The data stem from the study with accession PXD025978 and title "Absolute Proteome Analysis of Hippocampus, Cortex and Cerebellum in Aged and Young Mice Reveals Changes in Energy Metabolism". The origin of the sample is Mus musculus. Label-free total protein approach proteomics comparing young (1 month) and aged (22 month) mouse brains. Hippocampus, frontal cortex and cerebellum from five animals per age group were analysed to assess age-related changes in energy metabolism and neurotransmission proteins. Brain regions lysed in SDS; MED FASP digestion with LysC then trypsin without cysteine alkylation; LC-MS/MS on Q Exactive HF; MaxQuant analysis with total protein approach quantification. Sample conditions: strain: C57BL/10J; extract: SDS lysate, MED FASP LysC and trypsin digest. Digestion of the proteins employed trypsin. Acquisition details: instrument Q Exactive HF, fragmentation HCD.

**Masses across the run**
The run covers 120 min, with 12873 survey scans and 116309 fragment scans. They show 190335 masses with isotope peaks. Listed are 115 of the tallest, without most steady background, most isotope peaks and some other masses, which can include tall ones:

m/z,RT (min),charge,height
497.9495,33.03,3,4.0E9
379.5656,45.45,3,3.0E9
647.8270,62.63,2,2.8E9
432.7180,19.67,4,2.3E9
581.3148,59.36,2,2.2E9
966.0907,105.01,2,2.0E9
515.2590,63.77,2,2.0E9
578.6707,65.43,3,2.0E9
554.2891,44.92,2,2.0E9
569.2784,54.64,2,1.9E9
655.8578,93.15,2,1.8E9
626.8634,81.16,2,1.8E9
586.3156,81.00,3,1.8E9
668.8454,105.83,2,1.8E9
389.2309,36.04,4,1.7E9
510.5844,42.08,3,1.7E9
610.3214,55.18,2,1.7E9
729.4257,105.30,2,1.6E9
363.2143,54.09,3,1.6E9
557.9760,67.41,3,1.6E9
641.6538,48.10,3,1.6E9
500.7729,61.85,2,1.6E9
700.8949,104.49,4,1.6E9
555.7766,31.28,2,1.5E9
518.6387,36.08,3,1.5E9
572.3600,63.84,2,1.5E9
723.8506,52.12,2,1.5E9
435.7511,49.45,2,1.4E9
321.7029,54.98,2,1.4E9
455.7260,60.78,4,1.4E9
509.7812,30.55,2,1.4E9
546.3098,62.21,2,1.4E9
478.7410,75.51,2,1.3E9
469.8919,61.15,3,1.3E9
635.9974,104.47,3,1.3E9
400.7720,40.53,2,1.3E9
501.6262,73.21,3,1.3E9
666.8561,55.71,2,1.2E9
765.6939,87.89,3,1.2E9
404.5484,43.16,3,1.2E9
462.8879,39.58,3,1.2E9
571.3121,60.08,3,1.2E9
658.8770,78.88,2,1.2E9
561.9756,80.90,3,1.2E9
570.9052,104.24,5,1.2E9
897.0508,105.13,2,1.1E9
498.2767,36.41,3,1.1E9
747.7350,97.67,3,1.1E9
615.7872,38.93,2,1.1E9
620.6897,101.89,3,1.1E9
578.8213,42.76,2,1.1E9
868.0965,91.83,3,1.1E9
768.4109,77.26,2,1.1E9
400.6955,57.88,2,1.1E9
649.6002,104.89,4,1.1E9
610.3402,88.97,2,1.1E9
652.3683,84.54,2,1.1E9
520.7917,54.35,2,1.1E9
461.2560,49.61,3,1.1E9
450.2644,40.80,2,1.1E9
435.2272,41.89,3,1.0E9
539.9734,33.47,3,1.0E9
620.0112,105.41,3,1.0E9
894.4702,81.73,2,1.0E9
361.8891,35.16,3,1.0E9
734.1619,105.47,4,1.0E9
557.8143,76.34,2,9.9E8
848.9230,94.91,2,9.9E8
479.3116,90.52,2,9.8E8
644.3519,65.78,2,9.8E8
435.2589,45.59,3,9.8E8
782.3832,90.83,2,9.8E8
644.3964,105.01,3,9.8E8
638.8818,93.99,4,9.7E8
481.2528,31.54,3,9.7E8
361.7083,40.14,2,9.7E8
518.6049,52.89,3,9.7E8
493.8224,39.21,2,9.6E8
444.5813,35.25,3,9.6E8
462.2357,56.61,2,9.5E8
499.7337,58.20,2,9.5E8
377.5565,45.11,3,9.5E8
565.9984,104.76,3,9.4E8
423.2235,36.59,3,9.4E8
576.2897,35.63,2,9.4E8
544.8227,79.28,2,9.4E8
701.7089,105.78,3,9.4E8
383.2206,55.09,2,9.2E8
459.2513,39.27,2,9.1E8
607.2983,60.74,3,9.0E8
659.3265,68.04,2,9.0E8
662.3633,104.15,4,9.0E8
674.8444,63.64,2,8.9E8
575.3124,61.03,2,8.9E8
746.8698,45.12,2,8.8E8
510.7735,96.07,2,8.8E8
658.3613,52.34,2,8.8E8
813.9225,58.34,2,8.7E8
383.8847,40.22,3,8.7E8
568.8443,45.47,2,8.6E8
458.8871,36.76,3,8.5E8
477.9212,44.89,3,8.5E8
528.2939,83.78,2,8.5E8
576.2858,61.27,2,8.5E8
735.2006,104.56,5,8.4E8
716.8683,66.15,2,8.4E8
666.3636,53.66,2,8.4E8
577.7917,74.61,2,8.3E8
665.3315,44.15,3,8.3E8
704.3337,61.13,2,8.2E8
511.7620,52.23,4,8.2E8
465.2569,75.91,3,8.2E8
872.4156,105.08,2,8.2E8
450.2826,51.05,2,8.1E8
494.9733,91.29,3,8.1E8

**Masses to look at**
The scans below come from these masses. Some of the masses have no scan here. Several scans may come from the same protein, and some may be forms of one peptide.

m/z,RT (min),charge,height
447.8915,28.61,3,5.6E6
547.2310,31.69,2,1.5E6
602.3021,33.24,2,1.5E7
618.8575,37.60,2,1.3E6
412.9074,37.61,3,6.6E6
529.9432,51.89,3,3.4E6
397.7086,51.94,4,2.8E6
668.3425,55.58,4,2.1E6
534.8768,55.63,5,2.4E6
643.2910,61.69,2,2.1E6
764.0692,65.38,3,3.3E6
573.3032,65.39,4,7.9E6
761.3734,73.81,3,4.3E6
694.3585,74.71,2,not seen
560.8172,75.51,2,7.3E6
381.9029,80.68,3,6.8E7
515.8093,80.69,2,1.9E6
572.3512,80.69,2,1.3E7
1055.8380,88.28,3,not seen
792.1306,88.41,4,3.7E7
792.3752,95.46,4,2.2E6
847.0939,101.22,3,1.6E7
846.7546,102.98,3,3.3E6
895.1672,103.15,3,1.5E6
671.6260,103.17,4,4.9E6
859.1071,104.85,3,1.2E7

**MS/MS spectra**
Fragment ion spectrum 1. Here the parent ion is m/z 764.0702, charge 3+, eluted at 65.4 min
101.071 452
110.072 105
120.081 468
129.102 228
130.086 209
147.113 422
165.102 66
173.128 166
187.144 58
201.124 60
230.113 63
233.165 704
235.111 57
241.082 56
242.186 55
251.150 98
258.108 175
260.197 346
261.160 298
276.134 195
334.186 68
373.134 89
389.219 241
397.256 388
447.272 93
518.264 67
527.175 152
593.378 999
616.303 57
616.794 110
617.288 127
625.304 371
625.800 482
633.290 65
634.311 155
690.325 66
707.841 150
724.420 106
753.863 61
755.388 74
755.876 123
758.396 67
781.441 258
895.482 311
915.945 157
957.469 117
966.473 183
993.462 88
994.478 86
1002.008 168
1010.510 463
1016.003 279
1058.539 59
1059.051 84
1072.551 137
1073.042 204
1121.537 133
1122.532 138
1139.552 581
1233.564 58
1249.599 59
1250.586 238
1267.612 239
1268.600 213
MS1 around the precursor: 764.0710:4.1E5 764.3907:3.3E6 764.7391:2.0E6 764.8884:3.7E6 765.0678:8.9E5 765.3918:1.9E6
Peak identities: 147.113 y(1), 260.197 y(2), 781.441 y(13)++, 201.124 b(2), 915.945 b(16)++, 966.473 b(17)++, 1016.003 b(18)++, 1072.551 b(19)++, 129.102 y(1)-H2O, 130.086 y(1)-NH3, 242.186 y(2)-H2O, 957.469 b(17)-H2O++, 173.128 a(2), 758.396 precursor-NH3+++
Proposed sequence: SIGCDRPINYRTEPVETVLK - 90%
Source protein: Prostaglandin reductase-3 (Ptgr3, Q8BGC4)
Likely interfering peptide: LFQEDNGMPVHLK [z=2] - 261.160 b(2), 389.219 b(3), 397.256 y(3), 518.264 b(4), 593.378 y(5), 633.290 b(5), 724.420 y(6), 895.482 y(8), 1010.510 y(9), 1139.552 y(10), 1267.612 y(11)

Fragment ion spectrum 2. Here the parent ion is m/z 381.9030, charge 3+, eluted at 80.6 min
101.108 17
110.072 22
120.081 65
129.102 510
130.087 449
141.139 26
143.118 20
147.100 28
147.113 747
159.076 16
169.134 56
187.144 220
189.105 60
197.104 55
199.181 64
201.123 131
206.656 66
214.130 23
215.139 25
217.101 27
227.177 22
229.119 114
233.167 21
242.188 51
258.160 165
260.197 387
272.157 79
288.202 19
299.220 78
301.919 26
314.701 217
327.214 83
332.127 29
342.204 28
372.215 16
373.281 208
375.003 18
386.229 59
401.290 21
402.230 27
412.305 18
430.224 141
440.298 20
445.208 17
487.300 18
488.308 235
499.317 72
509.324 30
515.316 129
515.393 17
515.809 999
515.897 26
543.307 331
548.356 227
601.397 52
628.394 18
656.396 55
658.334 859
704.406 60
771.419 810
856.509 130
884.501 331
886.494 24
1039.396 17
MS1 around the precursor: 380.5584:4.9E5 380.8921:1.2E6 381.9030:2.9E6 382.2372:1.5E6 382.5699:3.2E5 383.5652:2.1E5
Peak identities: 147.113 y(1), 260.197 y(2), 373.281 y(3), 187.144 y(3)++, 488.308 y(4), 601.397 y(5), 704.406 y(6), 487.300 y(8)++, 515.809 y(9)++, 327.214 b(3), 440.298 b(4), 543.307 b(5), 272.157 b(5)++, 656.396 b(6), 771.419 b(7), 884.501 b(8), 129.102 y(1)-H2O, 130.087 y(1)-NH3, 242.188 y(2)-H2O, 143.118 a(2), 299.220 a(3), 412.305 a(4), 515.316 a(5), 628.394 a(6), 856.509 a(8), 189.105 int. IC-CO, 199.181 int. IL-CO, 201.123 int. LD-CO, 214.130 int. GR, 217.101 int. IC, 227.177 int. IL, 229.119 int. LD, 332.127 int. CLD, 342.204 int. LDI, 430.224 int. GRIC, 101.108 immonium K
Proposed sequence: LGRICLDILK - 99%
Source protein: Ubiquitin-conjugating enzyme E2 N (Ube2n, P61089)

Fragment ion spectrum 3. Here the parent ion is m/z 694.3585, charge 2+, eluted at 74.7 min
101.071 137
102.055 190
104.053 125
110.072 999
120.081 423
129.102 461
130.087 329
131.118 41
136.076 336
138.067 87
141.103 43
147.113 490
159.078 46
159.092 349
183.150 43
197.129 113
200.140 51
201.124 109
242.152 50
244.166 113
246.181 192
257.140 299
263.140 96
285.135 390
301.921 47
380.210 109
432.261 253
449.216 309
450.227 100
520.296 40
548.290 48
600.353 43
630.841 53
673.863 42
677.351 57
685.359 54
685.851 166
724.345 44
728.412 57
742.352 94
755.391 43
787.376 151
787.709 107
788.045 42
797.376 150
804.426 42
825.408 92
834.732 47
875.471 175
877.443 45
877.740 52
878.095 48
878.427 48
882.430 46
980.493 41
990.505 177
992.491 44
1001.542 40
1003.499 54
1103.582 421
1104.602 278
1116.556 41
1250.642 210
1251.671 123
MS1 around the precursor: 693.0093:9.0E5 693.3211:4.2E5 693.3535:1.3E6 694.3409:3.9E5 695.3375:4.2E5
Peak identities: 600.353 y(6), 728.412 y(7), 875.471 y(8), 990.505 y(9), 1103.582 y(10), 1250.642 y(11), 285.135 b(2), 1116.556 b(10), 380.210 b(3)-H2O, 257.140 a(2), 685.359 precursor-H2O++, 685.851 precursor-NH3++, 101.071 immonium Q, 110.072 immonium H, 120.081 immonium F
Proposed sequence: HFLDFQGSAIPR - 99%
Source protein: Prostaglandin reductase-3 (Ptgr3, Q8BGC4)

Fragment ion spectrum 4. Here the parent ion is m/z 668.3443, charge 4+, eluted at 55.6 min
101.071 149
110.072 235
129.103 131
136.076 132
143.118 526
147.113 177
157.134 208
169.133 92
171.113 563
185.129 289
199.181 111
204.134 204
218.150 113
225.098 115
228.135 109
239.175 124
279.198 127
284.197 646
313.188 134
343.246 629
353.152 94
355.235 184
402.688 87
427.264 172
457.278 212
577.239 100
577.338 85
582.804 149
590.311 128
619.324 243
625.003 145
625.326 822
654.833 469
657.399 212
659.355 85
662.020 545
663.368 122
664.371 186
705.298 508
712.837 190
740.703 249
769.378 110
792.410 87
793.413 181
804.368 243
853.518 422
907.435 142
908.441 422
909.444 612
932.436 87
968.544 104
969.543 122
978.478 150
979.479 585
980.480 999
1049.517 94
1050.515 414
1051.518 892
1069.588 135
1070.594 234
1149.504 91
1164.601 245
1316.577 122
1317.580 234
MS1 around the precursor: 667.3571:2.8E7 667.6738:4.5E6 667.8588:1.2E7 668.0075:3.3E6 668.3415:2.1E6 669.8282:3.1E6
Peak identities: 147.113 y(1), 204.134 y(2), 712.837 y(15)++, 769.378 y(16)++, 740.703 y(22)+++, 129.103 y(1)-H2O, 979.479 y(20)-H2O++, 199.181 a(2), 110.072 immonium H
Proposed sequence: LLSHPFLSTHLGSSVARSGESSSEGK - 60%
Source protein: Protein phosphatase 1 regulatory inhibitor subunit 16B (Ppp1r16b, Q8VHQ3), if the peptide is right
Likely interfering peptide: GILAADESTGSIAK [z=2] - 171.113 b(2), 218.150 y(2), 284.197 b(3), 355.235 b(4), 663.368 y(7), 792.410 y(8), 907.435 y(9), 978.478 y(10), 1049.517 y(11)

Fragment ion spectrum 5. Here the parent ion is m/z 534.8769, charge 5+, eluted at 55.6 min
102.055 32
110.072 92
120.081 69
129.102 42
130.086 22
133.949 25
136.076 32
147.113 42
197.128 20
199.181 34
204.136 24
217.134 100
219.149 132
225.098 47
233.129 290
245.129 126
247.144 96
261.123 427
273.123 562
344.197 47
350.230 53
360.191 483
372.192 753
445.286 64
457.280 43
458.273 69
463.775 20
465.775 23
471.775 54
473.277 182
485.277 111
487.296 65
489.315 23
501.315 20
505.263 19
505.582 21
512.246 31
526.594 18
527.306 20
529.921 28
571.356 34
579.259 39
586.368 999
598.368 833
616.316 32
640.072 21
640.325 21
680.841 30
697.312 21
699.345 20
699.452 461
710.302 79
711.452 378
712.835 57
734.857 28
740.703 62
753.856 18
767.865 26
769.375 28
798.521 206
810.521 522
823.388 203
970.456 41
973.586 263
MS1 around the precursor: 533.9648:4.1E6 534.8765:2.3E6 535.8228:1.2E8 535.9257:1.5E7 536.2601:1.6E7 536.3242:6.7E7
Peak identities: 147.113 y(1), 204.136 y(2), 512.246 y(10)++, 712.835 y(15)++, 769.375 y(16)++, 740.703 y(22)+++, 129.102 y(1)-H2O, 130.086 y(1)-NH3, 217.134 b(4)-H2O++, 199.181 a(2), 102.055 immonium E, 110.072 immonium H, 120.081 immonium F
Proposed sequence: LLSHPFLSTHLGSSVARSGESSSEGK - 60%
Source protein: Protein phosphatase 1 regulatory inhibitor subunit 16B (Ppp1r16b, Q8VHQ3), if the peptide is right

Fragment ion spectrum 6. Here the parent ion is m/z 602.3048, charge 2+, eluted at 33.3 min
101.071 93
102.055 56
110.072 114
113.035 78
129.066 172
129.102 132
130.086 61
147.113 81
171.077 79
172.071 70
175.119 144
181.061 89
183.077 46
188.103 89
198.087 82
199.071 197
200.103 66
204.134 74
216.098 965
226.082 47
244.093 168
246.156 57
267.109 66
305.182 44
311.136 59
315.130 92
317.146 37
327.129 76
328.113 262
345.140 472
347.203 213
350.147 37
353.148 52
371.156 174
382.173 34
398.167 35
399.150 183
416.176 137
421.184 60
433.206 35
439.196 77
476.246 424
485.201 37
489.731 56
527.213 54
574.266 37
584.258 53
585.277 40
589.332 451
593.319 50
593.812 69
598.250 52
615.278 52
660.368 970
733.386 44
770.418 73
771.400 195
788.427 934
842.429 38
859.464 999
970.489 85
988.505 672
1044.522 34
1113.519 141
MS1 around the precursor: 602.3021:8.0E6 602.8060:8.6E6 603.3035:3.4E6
Peak identities: 175.119 y(1), 246.156 y(2), 347.203 y(3), 476.246 y(4), 589.332 y(5), 660.368 y(6), 788.427 y(7), 859.464 y(8), 988.505 y(9), 216.098 b(2), 345.140 b(3), 416.176 b(4), 615.278 b(6), 770.418 y(7)-H2O, 771.400 y(7)-NH3, 842.429 y(8)-NH3, 970.489 y(9)-H2O, 198.087 b(2)-H2O, 199.071 b(2)-NH3, 327.129 b(3)-H2O, 328.113 b(3)-NH3, 398.167 b(4)-H2O, 399.150 b(4)-NH3, 527.213 b(5)-NH3, 598.250 b(6)-NH3, 188.103 a(2), 317.146 a(3), 200.103 int. AQ, 226.082 int. NE-H2O, 244.093 int. NE, 315.130 int. NEA, 101.071 immonium Q, 102.055 immonium E
Proposed sequence: TNEAQAIETAR - 99%
Source protein: Ubiquitin-conjugating enzyme E2 N (Ube2n, P61089)

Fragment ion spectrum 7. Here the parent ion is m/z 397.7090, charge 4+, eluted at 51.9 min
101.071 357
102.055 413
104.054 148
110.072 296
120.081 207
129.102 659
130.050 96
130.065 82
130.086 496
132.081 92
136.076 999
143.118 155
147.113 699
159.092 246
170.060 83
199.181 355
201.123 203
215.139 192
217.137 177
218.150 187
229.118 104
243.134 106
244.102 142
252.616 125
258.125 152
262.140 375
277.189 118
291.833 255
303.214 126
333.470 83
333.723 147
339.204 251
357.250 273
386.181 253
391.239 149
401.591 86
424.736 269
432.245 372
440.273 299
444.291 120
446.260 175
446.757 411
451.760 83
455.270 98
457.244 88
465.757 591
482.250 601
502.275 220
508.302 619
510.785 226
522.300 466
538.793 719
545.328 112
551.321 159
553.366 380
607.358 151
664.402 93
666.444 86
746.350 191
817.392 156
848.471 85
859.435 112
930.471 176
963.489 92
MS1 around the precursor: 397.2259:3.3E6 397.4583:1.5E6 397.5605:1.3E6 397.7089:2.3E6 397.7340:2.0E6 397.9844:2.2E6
Peak identities: 147.113 y(1), 303.214 y(2), 440.273 y(3), 553.366 y(4), 666.444 y(5), 333.723 y(5)++, 391.239 y(6)++, 455.270 y(7)++, 258.125 b(2), 386.181 b(3), 129.102 y(1)-H2O, 130.086 y(1)-NH3, 446.260 y(7)-H2O++, 446.757 y(7)-NH3++, 510.785 y(8)-H2O++, 101.071 immonium Q, 102.055 immonium E, 110.072 immonium H, 136.076 immonium Y, 159.092 immonium W
Proposed sequence: WAQYEQDLLHRK isolated at M+1 - 99%
Source protein: Protein phosphatase 1 regulatory inhibitor subunit 16B (Ppp1r16b, Q8VHQ3)

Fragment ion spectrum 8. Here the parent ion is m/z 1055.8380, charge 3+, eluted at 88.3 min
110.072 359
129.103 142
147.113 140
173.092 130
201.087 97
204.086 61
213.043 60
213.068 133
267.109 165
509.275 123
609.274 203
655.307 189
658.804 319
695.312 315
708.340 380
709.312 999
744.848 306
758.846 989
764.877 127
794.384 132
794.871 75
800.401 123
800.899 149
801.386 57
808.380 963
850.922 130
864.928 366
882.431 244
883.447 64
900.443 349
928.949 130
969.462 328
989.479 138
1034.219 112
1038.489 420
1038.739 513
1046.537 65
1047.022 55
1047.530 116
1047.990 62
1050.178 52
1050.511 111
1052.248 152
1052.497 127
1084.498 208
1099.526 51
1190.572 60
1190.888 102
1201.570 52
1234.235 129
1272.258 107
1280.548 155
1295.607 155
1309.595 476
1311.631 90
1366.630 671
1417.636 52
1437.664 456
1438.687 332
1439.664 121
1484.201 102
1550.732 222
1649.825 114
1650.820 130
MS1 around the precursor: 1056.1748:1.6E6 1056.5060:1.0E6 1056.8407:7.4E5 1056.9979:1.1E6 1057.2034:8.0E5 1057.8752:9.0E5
Peak identities: 147.113 y(1), 509.275 y(5), 882.431 y(8), 969.462 y(9), 1084.498 y(10), 1309.595 y(12), 655.307 y(12)++, 1366.630 y(13), 1437.664 y(14), 1550.732 y(15), 1649.825 y(16), 201.087 b(2), 1280.548 b(11), 1417.636 b(12), 709.312 b(12)++, 758.846 b(13)++, 808.380 b(14)++, 864.928 b(15)++, 900.443 b(16)++, 928.949 b(17)++, 129.103 y(1)-H2O, 173.092 a(2), 1050.178 precursor-NH3+++, 110.072 immonium H, 1050.511 precursor-NH3+++ 13C, 1650.820 y(16) 13C
Proposed sequence: AEPDESNARYFHVVIAGPQDSPFEGGTFK - 90%
Source protein: Ubiquitin-conjugating enzyme E2 N (Ube2n, P61089)

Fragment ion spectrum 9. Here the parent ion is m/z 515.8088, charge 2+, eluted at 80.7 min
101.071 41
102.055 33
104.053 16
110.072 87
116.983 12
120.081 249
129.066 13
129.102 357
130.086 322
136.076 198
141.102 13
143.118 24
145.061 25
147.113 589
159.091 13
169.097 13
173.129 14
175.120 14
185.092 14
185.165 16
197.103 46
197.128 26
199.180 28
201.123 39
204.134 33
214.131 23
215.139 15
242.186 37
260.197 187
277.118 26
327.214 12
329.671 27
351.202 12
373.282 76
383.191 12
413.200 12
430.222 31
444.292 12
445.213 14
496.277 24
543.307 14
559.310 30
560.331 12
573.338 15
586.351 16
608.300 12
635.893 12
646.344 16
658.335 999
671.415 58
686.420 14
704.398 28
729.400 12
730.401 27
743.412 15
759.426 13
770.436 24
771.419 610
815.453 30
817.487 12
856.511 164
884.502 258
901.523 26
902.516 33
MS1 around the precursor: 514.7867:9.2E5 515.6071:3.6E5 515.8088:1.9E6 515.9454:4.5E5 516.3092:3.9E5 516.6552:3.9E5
Relative to scan 2, this peptide measures about 113.08 Da lighter. The two peak together, so the shorter may have broken off the longer in the ion source. Shared peaks include that scan's y(1), y(2), y(3) and y(6). Shifted by that mass: scan 2's b(3) to 214.131 (b(2) here), b(4) to 327.214 (b(3) here), b(5) to 430.222 (b(4) here), b(6) to 543.307 (b(5) here), b(7) to 658.335 (b(6) here).
Peak identities: 147.113 y(1), 260.197 y(2), 373.282 y(3), 704.398 y(6), 817.487 y(7), 214.131 b(2), 327.214 b(3), 430.222 b(4), 543.307 b(5), 658.335 b(6), 329.671 b(6)++, 771.419 b(7), 884.502 b(8), 129.102 y(1)-H2O, 130.086 y(1)-NH3, 242.186 y(2)-H2O, 197.103 b(2)-NH3, 413.200 b(4)-NH3, 856.511 a(8), 445.213 int. ICLD
Proposed sequence: GRICLDILK - 99%
Source protein: Ubiquitin-conjugating enzyme E2 N (Ube2n, P61089) (or a close relative)

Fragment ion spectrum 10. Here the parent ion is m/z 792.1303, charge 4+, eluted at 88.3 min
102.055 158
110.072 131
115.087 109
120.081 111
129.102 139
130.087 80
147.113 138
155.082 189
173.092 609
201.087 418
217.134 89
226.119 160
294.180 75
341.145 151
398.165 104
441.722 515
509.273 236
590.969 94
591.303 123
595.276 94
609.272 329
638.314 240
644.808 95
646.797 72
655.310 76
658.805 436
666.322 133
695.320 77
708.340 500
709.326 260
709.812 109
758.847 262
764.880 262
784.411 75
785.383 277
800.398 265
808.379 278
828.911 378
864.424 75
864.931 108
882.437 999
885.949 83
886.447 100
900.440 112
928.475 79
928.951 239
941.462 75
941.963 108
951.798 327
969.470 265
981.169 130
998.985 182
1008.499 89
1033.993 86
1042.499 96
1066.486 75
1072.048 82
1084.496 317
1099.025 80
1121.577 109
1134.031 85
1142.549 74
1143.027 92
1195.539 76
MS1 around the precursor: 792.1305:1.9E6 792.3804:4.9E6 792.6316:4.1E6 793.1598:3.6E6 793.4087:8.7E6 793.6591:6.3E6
The same neutral mass as scan 8, at another charge and at about the same time. Shared peaks include scan 8's b(16)++, b(17)++, y(1), y(5), y(8), y(9), y(10) and y(12)++.
Peak identities: 147.113 y(1), 294.180 y(2), 509.273 y(5), 638.314 y(6), 785.383 y(7), 882.437 y(8), 441.722 y(8)++, 969.470 y(9), 1084.496 y(10), 655.310 y(12)++, 201.087 b(2), 758.847 b(13)++, 808.379 b(14)++, 900.440 b(16)++, 928.951 b(17)++, 1099.025 b(20)++, 129.102 y(1)-H2O, 130.087 y(1)-NH3, 864.424 y(8)-H2O, 1066.486 y(10)-H2O, 1195.539 y(11)-NH3, 646.797 y(12)-NH3++, 1008.499 y(19)-NH3++, 1134.031 b(21)-NH3++, 173.092 a(2), 155.082 int. GP, 226.119 int. PQ, 341.145 int. PQD, 398.165 int. GPQD, 102.055 immonium E, 110.072 immonium H, 120.081 immonium F
Proposed sequence: AEPDESNARYFHVVIAGPQDSPFEGGTFK - 99%
Source protein: Ubiquitin-conjugating enzyme E2 N (Ube2n, P61089)

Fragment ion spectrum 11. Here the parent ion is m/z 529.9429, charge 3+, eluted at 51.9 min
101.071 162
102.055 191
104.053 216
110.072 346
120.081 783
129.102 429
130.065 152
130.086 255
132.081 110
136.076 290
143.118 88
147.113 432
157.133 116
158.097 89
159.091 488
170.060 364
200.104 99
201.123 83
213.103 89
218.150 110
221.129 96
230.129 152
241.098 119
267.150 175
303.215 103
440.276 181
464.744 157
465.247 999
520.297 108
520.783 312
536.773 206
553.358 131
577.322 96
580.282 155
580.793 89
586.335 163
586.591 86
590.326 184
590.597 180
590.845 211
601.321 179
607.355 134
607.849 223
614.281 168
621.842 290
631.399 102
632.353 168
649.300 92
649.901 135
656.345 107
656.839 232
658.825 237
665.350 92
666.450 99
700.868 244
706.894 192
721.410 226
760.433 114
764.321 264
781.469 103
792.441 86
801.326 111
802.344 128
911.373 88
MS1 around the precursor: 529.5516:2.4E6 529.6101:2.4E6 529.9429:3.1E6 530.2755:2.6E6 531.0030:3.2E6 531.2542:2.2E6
Peak identities: 147.113 y(1), 303.215 y(2), 440.276 y(3), 553.358 y(4), 781.469 y(6), 601.321 y(9)++, 665.350 y(10)++, 700.868 y(11)++, 129.102 y(1)-H2O, 130.086 y(1)-NH3, 656.345 y(10)-H2O++, 656.839 y(10)-NH3++, 230.129 a(2), 101.071 immonium Q, 102.055 immonium E, 110.072 immonium H, 136.076 immonium Y, 159.091 immonium W
Proposed sequence: WAQYEQDLLHRK isolated at M+1 - 99%
Source protein: Protein phosphatase 1 regulatory inhibitor subunit 16B (Ppp1r16b, Q8VHQ3)

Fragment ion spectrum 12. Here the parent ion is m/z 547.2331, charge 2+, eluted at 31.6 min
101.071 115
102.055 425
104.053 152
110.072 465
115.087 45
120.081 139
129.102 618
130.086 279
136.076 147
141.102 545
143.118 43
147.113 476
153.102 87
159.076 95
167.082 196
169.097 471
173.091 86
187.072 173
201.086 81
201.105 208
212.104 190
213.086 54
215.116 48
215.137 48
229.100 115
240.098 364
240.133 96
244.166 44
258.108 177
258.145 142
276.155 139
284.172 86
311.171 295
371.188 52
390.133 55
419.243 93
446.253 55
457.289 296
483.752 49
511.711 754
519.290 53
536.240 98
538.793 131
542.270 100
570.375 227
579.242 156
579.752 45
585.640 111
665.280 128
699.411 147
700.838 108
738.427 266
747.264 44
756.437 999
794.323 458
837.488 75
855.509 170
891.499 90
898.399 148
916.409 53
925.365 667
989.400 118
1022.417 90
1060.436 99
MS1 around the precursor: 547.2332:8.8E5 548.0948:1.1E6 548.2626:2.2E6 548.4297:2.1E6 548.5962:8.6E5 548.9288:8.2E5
Peak identities: 147.113 y(1), 276.155 y(2), 536.240 y(4), 665.280 y(5), 794.323 y(6), 925.365 y(7), 1022.417 y(8), 511.711 y(8)++, 169.097 b(2), 129.102 y(1)-H2O, 130.086 y(1)-NH3, 258.145 y(2)-H2O, 141.102 a(2), 390.133 int. MEE, 747.264 int. PMEEME, 102.055 immonium E, 104.053 immonium M
Proposed sequence: APMEEMEEK - 99%
Source protein: Protein phosphatase 1 regulatory inhibitor subunit 16B (Ppp1r16b, Q8VHQ3)

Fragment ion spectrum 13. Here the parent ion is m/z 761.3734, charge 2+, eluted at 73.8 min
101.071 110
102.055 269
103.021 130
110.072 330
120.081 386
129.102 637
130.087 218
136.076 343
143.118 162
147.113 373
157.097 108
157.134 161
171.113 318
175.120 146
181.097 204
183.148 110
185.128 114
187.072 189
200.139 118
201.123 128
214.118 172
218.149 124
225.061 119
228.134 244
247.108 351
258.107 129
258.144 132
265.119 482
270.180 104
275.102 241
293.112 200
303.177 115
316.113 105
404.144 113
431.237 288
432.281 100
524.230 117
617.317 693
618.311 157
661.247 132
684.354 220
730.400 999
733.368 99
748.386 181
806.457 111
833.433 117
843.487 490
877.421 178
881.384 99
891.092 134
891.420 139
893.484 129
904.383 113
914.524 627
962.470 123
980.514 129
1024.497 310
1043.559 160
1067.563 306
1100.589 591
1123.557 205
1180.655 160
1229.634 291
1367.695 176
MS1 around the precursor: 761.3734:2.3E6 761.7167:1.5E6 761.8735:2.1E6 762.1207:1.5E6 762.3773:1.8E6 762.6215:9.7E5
Peak identities: 175.120 y(1), 303.177 y(2), 431.237 y(3), 617.317 y(4), 730.400 y(5), 843.487 y(6), 914.524 y(7), 1043.559 y(8), 1100.589 y(9), 1229.634 y(10), 293.112 b(2), 275.102 b(2)-H2O, 404.144 b(3)-H2O, 661.247 b(6)-H2O, 102.055 a(1), 265.119 a(2), 157.134 int. AI-CO, 185.128 int. AI, 187.072 int. EG, 258.107 int. GEA, 316.113 int. EGE, 101.071 immonium Q, 136.076 immonium Y
Proposed sequence: EYEGEAILWQQR - 99%
Source protein: Protein phosphatase 1 regulatory inhibitor subunit 16B (Ppp1r16b, Q8VHQ3)

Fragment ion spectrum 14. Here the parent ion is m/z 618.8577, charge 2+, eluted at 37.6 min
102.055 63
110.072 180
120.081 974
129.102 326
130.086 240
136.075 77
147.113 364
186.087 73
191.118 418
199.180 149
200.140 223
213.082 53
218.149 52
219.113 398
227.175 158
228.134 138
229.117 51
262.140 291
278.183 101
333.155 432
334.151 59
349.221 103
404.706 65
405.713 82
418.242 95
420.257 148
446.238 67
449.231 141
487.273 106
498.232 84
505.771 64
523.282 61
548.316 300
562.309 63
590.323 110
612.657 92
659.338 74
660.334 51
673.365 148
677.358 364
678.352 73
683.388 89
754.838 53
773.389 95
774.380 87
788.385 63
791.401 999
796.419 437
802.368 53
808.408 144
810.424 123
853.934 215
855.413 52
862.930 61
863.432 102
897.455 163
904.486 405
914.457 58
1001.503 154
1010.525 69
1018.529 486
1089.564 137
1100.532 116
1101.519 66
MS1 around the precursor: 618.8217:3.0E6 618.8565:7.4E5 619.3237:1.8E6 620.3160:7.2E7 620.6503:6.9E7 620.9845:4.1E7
Peak identities: 147.113 y(1), 218.149 y(2), 673.365 y(7), 810.424 y(8), 405.713 y(8)++, 897.455 y(9), 449.231 y(9)++, 1010.525 y(10), 505.771 y(10)++, 562.309 y(11)++, 227.175 b(2), 129.102 y(1)-H2O, 130.086 y(1)-NH3, 200.140 y(2)-H2O, 199.180 a(2), 110.072 immonium H
Proposed sequence: LLLSHGANVNAK - 99%
Source protein: Protein phosphatase 1 regulatory inhibitor subunit 16B (Ppp1r16b, Q8VHQ3)

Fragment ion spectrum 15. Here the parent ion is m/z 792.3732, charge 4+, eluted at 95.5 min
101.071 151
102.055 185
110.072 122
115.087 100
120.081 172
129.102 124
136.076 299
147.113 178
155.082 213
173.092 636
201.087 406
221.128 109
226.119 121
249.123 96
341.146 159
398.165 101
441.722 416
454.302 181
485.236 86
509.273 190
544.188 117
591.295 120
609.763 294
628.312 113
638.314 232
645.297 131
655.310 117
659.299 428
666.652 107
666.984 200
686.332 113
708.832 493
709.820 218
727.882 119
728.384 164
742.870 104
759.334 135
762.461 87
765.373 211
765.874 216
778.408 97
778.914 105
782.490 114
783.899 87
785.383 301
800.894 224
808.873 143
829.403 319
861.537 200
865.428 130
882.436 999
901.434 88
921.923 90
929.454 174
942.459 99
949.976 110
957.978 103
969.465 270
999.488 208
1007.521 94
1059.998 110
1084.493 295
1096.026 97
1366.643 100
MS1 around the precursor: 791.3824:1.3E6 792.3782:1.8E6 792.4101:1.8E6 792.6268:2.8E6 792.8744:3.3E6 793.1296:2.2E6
Compared with scan 8, this peptide measures about 0.97 Da heavier. Recurring here: scan 8's b(2), y(1), y(5), y(8), y(9), y(10), y(12)++ and y(13). Moved by the same mass, divided by the ion's charge: that scan's b(13)++ to 759.334, b(14)++ to 808.873, b(17)++ to 929.454.
Peak identities: 147.113 y(1), 509.273 y(5), 638.314 y(6), 785.383 y(7), 882.436 y(8), 441.722 y(8)++, 969.465 y(9), 485.236 y(9)++, 1084.493 y(10), 655.310 y(12)++, 1366.643 y(13), 201.087 b(2), 759.334 b(13)++, 808.873 b(14)++, 929.454 b(17)++, 129.102 y(1)-H2O, 173.092 a(2), 155.082 int. GP, 221.128 int. TF-CO, 226.119 int. PQ, 249.123 int. TF, 341.146 int. PQD, 398.165 int. GPQD, 544.188 int. PDESN[+0.9840], 101.071 immonium Q, 102.055 immonium E, 110.072 immonium H, 120.081 immonium F, 136.076 immonium Y
Proposed sequence: AEPDESN[+0.9840]ARYFHVVIAGPQDSPFEGGTFK - 70%
Source protein: Ubiquitin-conjugating enzyme E2 N (Ube2n, P61089), if the peptide is right

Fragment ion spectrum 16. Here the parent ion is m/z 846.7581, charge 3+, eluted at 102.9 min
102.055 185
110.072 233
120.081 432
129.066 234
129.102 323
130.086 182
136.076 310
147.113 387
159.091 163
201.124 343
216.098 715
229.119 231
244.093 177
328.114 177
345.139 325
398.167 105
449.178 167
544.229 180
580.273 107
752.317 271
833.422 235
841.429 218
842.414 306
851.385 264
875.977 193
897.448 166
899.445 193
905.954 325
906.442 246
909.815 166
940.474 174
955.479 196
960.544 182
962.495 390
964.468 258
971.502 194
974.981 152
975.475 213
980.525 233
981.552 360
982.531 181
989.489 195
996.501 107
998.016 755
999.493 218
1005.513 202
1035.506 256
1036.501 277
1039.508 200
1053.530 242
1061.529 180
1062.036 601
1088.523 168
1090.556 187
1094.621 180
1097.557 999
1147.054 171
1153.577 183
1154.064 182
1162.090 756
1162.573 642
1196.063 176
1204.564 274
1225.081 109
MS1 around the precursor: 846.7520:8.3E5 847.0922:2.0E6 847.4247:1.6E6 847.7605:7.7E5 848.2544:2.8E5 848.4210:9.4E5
Peak identities: 841.429 y(14)++, 905.954 y(15)++, 962.495 y(16)++, 998.016 y(17)++, 1062.036 y(18)++, 1097.557 y(19)++, 1162.090 y(20)++, 216.098 b(2), 345.139 b(3), 544.229 b(5), 1147.054 b(20)++, 229.119 y(2)-NH3, 897.448 y(15)-NH3++, 989.489 y(17)-NH3++, 1053.530 y(18)-NH3++, 1153.577 y(20)-NH3++, 328.114 b(3)-NH3, 398.167 b(4)-H2O, 244.093 int. NE, 102.055 immonium E, 136.076 immonium Y, 159.091 immonium W
Proposed sequence: TNEAQAIETARAWTRLYAMN[+0.9840]NI - 35%
Source protein: Ubiquitin-conjugating enzyme E2 N (Ube2n, P61089), if the peptide is right

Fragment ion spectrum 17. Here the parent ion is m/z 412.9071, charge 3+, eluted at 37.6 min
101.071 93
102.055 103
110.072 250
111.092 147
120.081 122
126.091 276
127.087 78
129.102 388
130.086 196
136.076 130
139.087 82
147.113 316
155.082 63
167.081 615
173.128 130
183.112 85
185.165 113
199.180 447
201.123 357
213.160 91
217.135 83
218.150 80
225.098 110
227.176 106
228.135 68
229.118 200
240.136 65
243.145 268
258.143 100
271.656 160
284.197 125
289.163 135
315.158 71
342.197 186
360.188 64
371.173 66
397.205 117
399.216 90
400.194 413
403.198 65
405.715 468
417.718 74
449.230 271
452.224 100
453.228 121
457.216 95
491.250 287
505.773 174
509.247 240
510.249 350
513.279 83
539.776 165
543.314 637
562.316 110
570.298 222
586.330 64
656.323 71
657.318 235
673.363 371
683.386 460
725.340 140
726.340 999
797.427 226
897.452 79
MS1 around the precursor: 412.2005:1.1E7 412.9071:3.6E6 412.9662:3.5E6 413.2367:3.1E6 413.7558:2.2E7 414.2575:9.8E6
The same neutral mass as scan 14, at another charge and at about the same time. Shared peaks include scan 14's y(1), y(2), y(7), y(8)++, y(9), y(9)++, y(10)++ and y(11)++.
Peak identities: 147.113 y(1), 218.150 y(2), 673.363 y(7), 405.715 y(8)++, 897.452 y(9), 449.230 y(9)++, 505.773 y(10)++, 562.316 y(11)++, 227.176 b(2), 129.102 y(1)-H2O, 130.086 y(1)-NH3, 201.123 y(2)-NH3, 397.205 y(8)-NH3++, 199.180 a(2), 110.072 immonium H
Proposed sequence: LLLSHGANVNAK - 99%
Source protein: Protein phosphatase 1 regulatory inhibitor subunit 16B (Ppp1r16b, Q8VHQ3)

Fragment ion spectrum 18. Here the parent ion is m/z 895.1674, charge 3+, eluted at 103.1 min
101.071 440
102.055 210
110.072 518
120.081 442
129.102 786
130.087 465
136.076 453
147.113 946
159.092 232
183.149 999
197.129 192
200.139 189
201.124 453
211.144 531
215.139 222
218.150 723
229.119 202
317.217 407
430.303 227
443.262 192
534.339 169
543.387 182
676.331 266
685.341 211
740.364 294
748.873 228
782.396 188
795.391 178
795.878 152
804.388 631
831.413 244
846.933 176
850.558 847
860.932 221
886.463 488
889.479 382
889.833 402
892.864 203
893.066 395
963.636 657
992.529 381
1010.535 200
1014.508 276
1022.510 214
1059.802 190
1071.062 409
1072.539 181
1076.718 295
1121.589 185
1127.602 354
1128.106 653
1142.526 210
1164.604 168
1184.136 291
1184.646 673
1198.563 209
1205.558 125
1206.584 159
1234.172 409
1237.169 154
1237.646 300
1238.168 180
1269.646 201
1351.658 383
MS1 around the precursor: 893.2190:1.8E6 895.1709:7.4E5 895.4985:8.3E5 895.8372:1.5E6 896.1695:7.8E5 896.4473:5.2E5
Peak identities: 147.113 y(1), 218.150 y(2), 317.217 y(3), 430.303 y(4), 543.387 y(5), 850.558 y(8), 963.636 y(9), 1076.718 y(10), 1010.535 y(18)++, 1237.169 y(22)++, 211.144 b(2), 1121.589 b(10), 1351.658 b(12), 676.331 b(12)++, 740.364 b(13)++, 804.388 b(14)++, 860.932 b(15)++, 1014.508 b(18)++, 1071.062 b(19)++, 1127.602 b(20)++, 1184.136 b(21)++, 129.102 y(1)-H2O, 130.087 y(1)-NH3, 200.139 y(2)-H2O, 201.124 y(2)-NH3, 795.391 b(14)-H2O++, 795.878 b(14)-NH3++, 183.149 a(2), 889.479 precursor-NH3+++, 101.071 immonium Q, 102.055 immonium E, 110.072 immonium H, 1128.106 b(20)++ 13C, 1184.646 b(21)++ 13C
Proposed sequence: PIPRISQAEEDDQQLLGHLLLVAK - 99%
Source protein: Adenosine 5'-monophosphoramidase HINT2 (Hint2, Q9D0S9)

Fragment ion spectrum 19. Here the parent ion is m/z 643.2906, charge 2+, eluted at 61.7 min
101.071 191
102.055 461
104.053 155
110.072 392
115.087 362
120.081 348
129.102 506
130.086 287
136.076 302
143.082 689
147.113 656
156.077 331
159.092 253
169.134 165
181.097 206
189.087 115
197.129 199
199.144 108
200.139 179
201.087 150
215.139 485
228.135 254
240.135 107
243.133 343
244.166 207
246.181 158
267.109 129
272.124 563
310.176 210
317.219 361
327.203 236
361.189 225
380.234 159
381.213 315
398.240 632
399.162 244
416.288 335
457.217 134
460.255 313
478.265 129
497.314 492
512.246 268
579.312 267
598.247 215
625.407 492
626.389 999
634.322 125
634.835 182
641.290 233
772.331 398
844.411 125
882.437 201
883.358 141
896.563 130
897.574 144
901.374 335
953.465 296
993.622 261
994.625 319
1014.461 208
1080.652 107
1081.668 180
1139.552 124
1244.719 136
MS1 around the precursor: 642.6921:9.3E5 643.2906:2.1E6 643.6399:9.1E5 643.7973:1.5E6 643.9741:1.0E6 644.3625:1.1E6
Peak identities: 156.077 y(1), 399.162 y(3), 512.246 y(4), 641.290 y(5), 772.331 y(6), 901.374 y(7), 1014.461 y(8), 143.082 b(2), 272.124 b(3), 267.109 y(2)-H2O, 883.358 y(7)-H2O, 115.087 a(2), 102.055 immonium E, 104.053 immonium M, 110.072 immonium H
Proposed sequence: AAELEMELNEH - 99%
Source protein: Prefoldin subunit 2 (Pfdn2, O70591)

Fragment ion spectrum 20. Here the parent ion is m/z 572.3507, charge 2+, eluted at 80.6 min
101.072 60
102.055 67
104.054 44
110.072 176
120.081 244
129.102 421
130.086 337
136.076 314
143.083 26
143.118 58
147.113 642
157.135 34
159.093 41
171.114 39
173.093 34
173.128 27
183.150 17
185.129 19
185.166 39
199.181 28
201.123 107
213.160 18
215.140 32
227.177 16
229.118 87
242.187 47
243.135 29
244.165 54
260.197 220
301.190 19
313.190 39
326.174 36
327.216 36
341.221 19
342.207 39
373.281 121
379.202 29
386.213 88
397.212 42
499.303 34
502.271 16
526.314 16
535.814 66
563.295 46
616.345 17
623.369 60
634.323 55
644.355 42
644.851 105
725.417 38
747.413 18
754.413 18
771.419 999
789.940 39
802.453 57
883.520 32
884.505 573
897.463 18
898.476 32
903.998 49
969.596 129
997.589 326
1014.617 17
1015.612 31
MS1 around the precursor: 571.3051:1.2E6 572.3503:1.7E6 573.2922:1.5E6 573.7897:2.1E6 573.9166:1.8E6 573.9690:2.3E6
Same neutral mass as scan 2, at another charge and at about the same time. Shared peaks include that scan's b(3), b(7), b(8), y(1), y(2) and y(3).
Peak identities: 147.113 y(1), 260.197 y(2), 373.281 y(3), 171.114 b(2), 327.216 b(3), 771.419 b(7), 386.213 b(7)++, 884.505 b(8), 997.589 b(9), 499.303 b(9)++, 129.102 y(1)-H2O, 130.086 y(1)-NH3, 242.187 y(2)-H2O, 143.118 a(2), 969.596 a(9), 199.181 int. IL-CO, 201.123 int. LD-CO, 227.177 int. IL, 229.118 int. LD
Proposed sequence: LGRICLDILK - 99%
Source protein: Ubiquitin-conjugating enzyme E2 N (Ube2n, P61089)

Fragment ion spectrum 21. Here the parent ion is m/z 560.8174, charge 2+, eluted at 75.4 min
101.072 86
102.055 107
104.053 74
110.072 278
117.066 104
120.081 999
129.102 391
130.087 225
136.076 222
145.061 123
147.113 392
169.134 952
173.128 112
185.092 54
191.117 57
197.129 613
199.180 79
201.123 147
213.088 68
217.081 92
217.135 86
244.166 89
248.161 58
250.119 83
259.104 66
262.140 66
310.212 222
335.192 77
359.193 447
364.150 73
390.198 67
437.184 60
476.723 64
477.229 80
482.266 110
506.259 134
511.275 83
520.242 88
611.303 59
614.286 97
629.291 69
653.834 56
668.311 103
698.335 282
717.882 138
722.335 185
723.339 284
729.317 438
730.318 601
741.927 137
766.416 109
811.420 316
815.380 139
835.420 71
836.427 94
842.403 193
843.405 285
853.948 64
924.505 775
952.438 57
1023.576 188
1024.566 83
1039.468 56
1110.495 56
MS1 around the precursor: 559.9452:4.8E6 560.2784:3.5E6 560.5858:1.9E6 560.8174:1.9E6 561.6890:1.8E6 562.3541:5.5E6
Peak identities: 147.113 y(1), 248.161 y(2), 335.192 y(3), 482.266 y(4), 611.303 y(5), 698.335 y(6), 811.420 y(7), 924.505 y(8), 1023.576 y(9), 197.129 b(2), 310.212 b(3), 129.102 y(1)-H2O, 130.087 y(1)-NH3, 169.134 a(2), 173.128 int. LS-CO, 201.123 int. LS, 217.081 int. SE, 364.150 int. SEF, 102.055 immonium E, 120.081 immonium F
Proposed sequence: PVLLSEFSTK - 99%
Source protein: Protein phosphatase 1 regulatory inhibitor subunit 16B (Ppp1r16b, Q8VHQ3)

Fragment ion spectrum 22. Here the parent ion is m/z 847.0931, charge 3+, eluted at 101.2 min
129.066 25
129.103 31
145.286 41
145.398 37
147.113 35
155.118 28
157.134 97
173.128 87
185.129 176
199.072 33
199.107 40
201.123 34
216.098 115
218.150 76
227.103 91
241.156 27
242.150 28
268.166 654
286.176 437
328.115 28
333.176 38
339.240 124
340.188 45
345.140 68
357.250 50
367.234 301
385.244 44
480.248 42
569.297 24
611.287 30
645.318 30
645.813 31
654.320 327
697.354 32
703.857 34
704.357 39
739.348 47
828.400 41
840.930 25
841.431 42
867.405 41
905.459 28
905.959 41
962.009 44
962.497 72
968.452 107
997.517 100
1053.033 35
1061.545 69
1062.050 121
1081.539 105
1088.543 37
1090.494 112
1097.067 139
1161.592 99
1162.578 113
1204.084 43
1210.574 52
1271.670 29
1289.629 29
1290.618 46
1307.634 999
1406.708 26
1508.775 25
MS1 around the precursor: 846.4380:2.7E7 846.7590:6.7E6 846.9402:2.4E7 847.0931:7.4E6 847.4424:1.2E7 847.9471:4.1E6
Peak identities: 1508.775 y(12), 840.930 y(14)++, 905.459 y(15)++, 962.009 y(16)++, 997.517 y(17)++, 1061.545 y(18)++, 1097.067 y(19)++, 1161.592 y(20)++, 216.098 b(2), 345.140 b(3), 1053.033 y(18)-NH3++, 1088.543 y(19)-NH3++, 199.072 b(2)-NH3, 328.115 b(3)-NH3, 841.431 b(15)-H2O++, 905.959 y(15)++ 13C, 1062.050 y(18)++ 13C
Proposed sequence: TNEAQAIETARAWTRLYAMNNI isolated at M+2 - 90%
Source protein: Ubiquitin-conjugating enzyme E2 N (Ube2n, P61089)

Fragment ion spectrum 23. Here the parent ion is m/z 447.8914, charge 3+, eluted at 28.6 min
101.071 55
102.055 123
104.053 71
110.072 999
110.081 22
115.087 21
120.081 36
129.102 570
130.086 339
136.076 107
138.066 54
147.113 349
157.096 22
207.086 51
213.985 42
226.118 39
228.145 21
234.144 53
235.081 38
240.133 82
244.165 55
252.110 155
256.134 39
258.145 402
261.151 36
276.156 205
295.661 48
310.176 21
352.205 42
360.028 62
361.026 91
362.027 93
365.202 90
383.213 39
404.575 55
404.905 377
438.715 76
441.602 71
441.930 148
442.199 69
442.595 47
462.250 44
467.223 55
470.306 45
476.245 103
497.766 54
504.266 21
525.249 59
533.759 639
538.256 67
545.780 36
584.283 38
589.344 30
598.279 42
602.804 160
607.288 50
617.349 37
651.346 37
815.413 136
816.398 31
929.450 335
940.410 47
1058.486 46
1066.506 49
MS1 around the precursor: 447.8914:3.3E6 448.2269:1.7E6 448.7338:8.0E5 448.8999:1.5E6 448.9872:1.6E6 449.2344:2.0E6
Peak identities: 147.113 y(1), 276.156 y(2), 545.780 y(9)++, 602.804 y(10)++, 252.110 b(2), 261.151 b(4)++, 383.213 b(6)++, 476.245 b(8)++, 1066.506 b(9), 533.759 b(9)++, 598.279 b(10)++, 129.102 y(1)-H2O, 130.086 y(1)-NH3, 258.145 y(2)-H2O, 235.081 b(2)-NH3, 504.266 b(4)-NH3, 617.349 b(5)-NH3, 525.249 b(9)-NH3++, 102.055 immonium E, 104.053 immonium M, 110.072 immonium H
Proposed sequence: HNIRLMGEDEK - 99%
Source protein: Prefoldin subunit 2 (Pfdn2, O70591)

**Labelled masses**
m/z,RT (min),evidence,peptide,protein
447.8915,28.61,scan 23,HNIRLMGEDEK,Pfdn2
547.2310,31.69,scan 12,APMEEMEEK,Ppp1r16b
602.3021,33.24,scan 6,TNEAQAIETAR,Ube2n
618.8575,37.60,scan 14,LLLSHGANVNAK,Ppp1r16b
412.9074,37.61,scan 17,LLLSHGANVNAK,Ppp1r16b
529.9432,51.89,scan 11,WAQYEQDLLHRK isolated at M+1,Ppp1r16b
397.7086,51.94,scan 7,WAQYEQDLLHRK isolated at M+1,Ppp1r16b
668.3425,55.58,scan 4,LLSHPFLSTHLGSSVARSGESSSEGK (uncertain),"Ppp1r16b, if the peptide is right"
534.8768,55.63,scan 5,LLSHPFLSTHLGSSVARSGESSSEGK (uncertain),"Ppp1r16b, if the peptide is right"
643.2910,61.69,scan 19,AAELEMELNEH,Pfdn2
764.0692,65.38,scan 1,SIGCDRPINYRTEPVETVLK,Ptgr3
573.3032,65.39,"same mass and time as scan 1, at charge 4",SIGCDRPINYRTEPVETVLK,Ptgr3
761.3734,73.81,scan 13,EYEGEAILWQQR,Ppp1r16b
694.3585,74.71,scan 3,HFLDFQGSAIPR,Ptgr3
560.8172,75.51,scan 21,PVLLSEFSTK,Ppp1r16b
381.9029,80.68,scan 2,LGRICLDILK,Ube2n
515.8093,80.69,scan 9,GRICLDILK,Ube2n (or a close relative)
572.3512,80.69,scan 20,LGRICLDILK,Ube2n
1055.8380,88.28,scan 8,AEPDESNARYFHVVIAGPQDSPFEGGTFK,Ube2n
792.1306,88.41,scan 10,AEPDESNARYFHVVIAGPQDSPFEGGTFK,Ube2n
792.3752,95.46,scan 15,AEPDESN[+0.9840]ARYFHVVIAGPQDSPFEGGTFK (uncertain),"Ube2n, if the peptide is right"
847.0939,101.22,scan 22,TNEAQAIETARAWTRLYAMNNI isolated at M+2,Ube2n
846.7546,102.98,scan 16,TNEAQAIETARAWTRLYAMN[+0.9840]NI (only a guess),"Ube2n, if the peptide is right"
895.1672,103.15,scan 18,PIPRISQAEEDDQQLLGHLLLVAK,Hint2
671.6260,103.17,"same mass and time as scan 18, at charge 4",PIPRISQAEEDDQQLLGHLLLVAK,Hint2
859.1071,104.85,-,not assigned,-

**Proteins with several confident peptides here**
- Scans 1 and 3: 2 peptides of Prostaglandin reductase-3 (Ptgr3, Q8BGC4). These scans cover residues 20-31 and 215-234 of its 377 residues.
- Scans 2, 6, 8, 9, 10, 20 and 22: 5 peptides of Ubiquitin-conjugating enzyme E2 N (Ube2n, P61089). These scans cover residues 25-53, 83-92 and 131-152 of its 152 residues. 1 of the peptides could also come from a close relative. Scans 15 and 16 may belong here too.
- Scans 7, 11, 12, 13, 14, 17 and 21: 5 peptides of Protein phosphatase 1 regulatory inhibitor subunit 16B (Ppp1r16b, Q8VHQ3). These scans cover residues 37-48, 119-130, 361-372, 406-415 and 552-560 of its 568 residues. Scans 4 and 5 may belong here too.
- Scans 19 and 23: 2 peptides of Prefoldin subunit 2 (Pfdn2, O70591). These scans cover residues 44-54 and 122-132 of its 154 residues.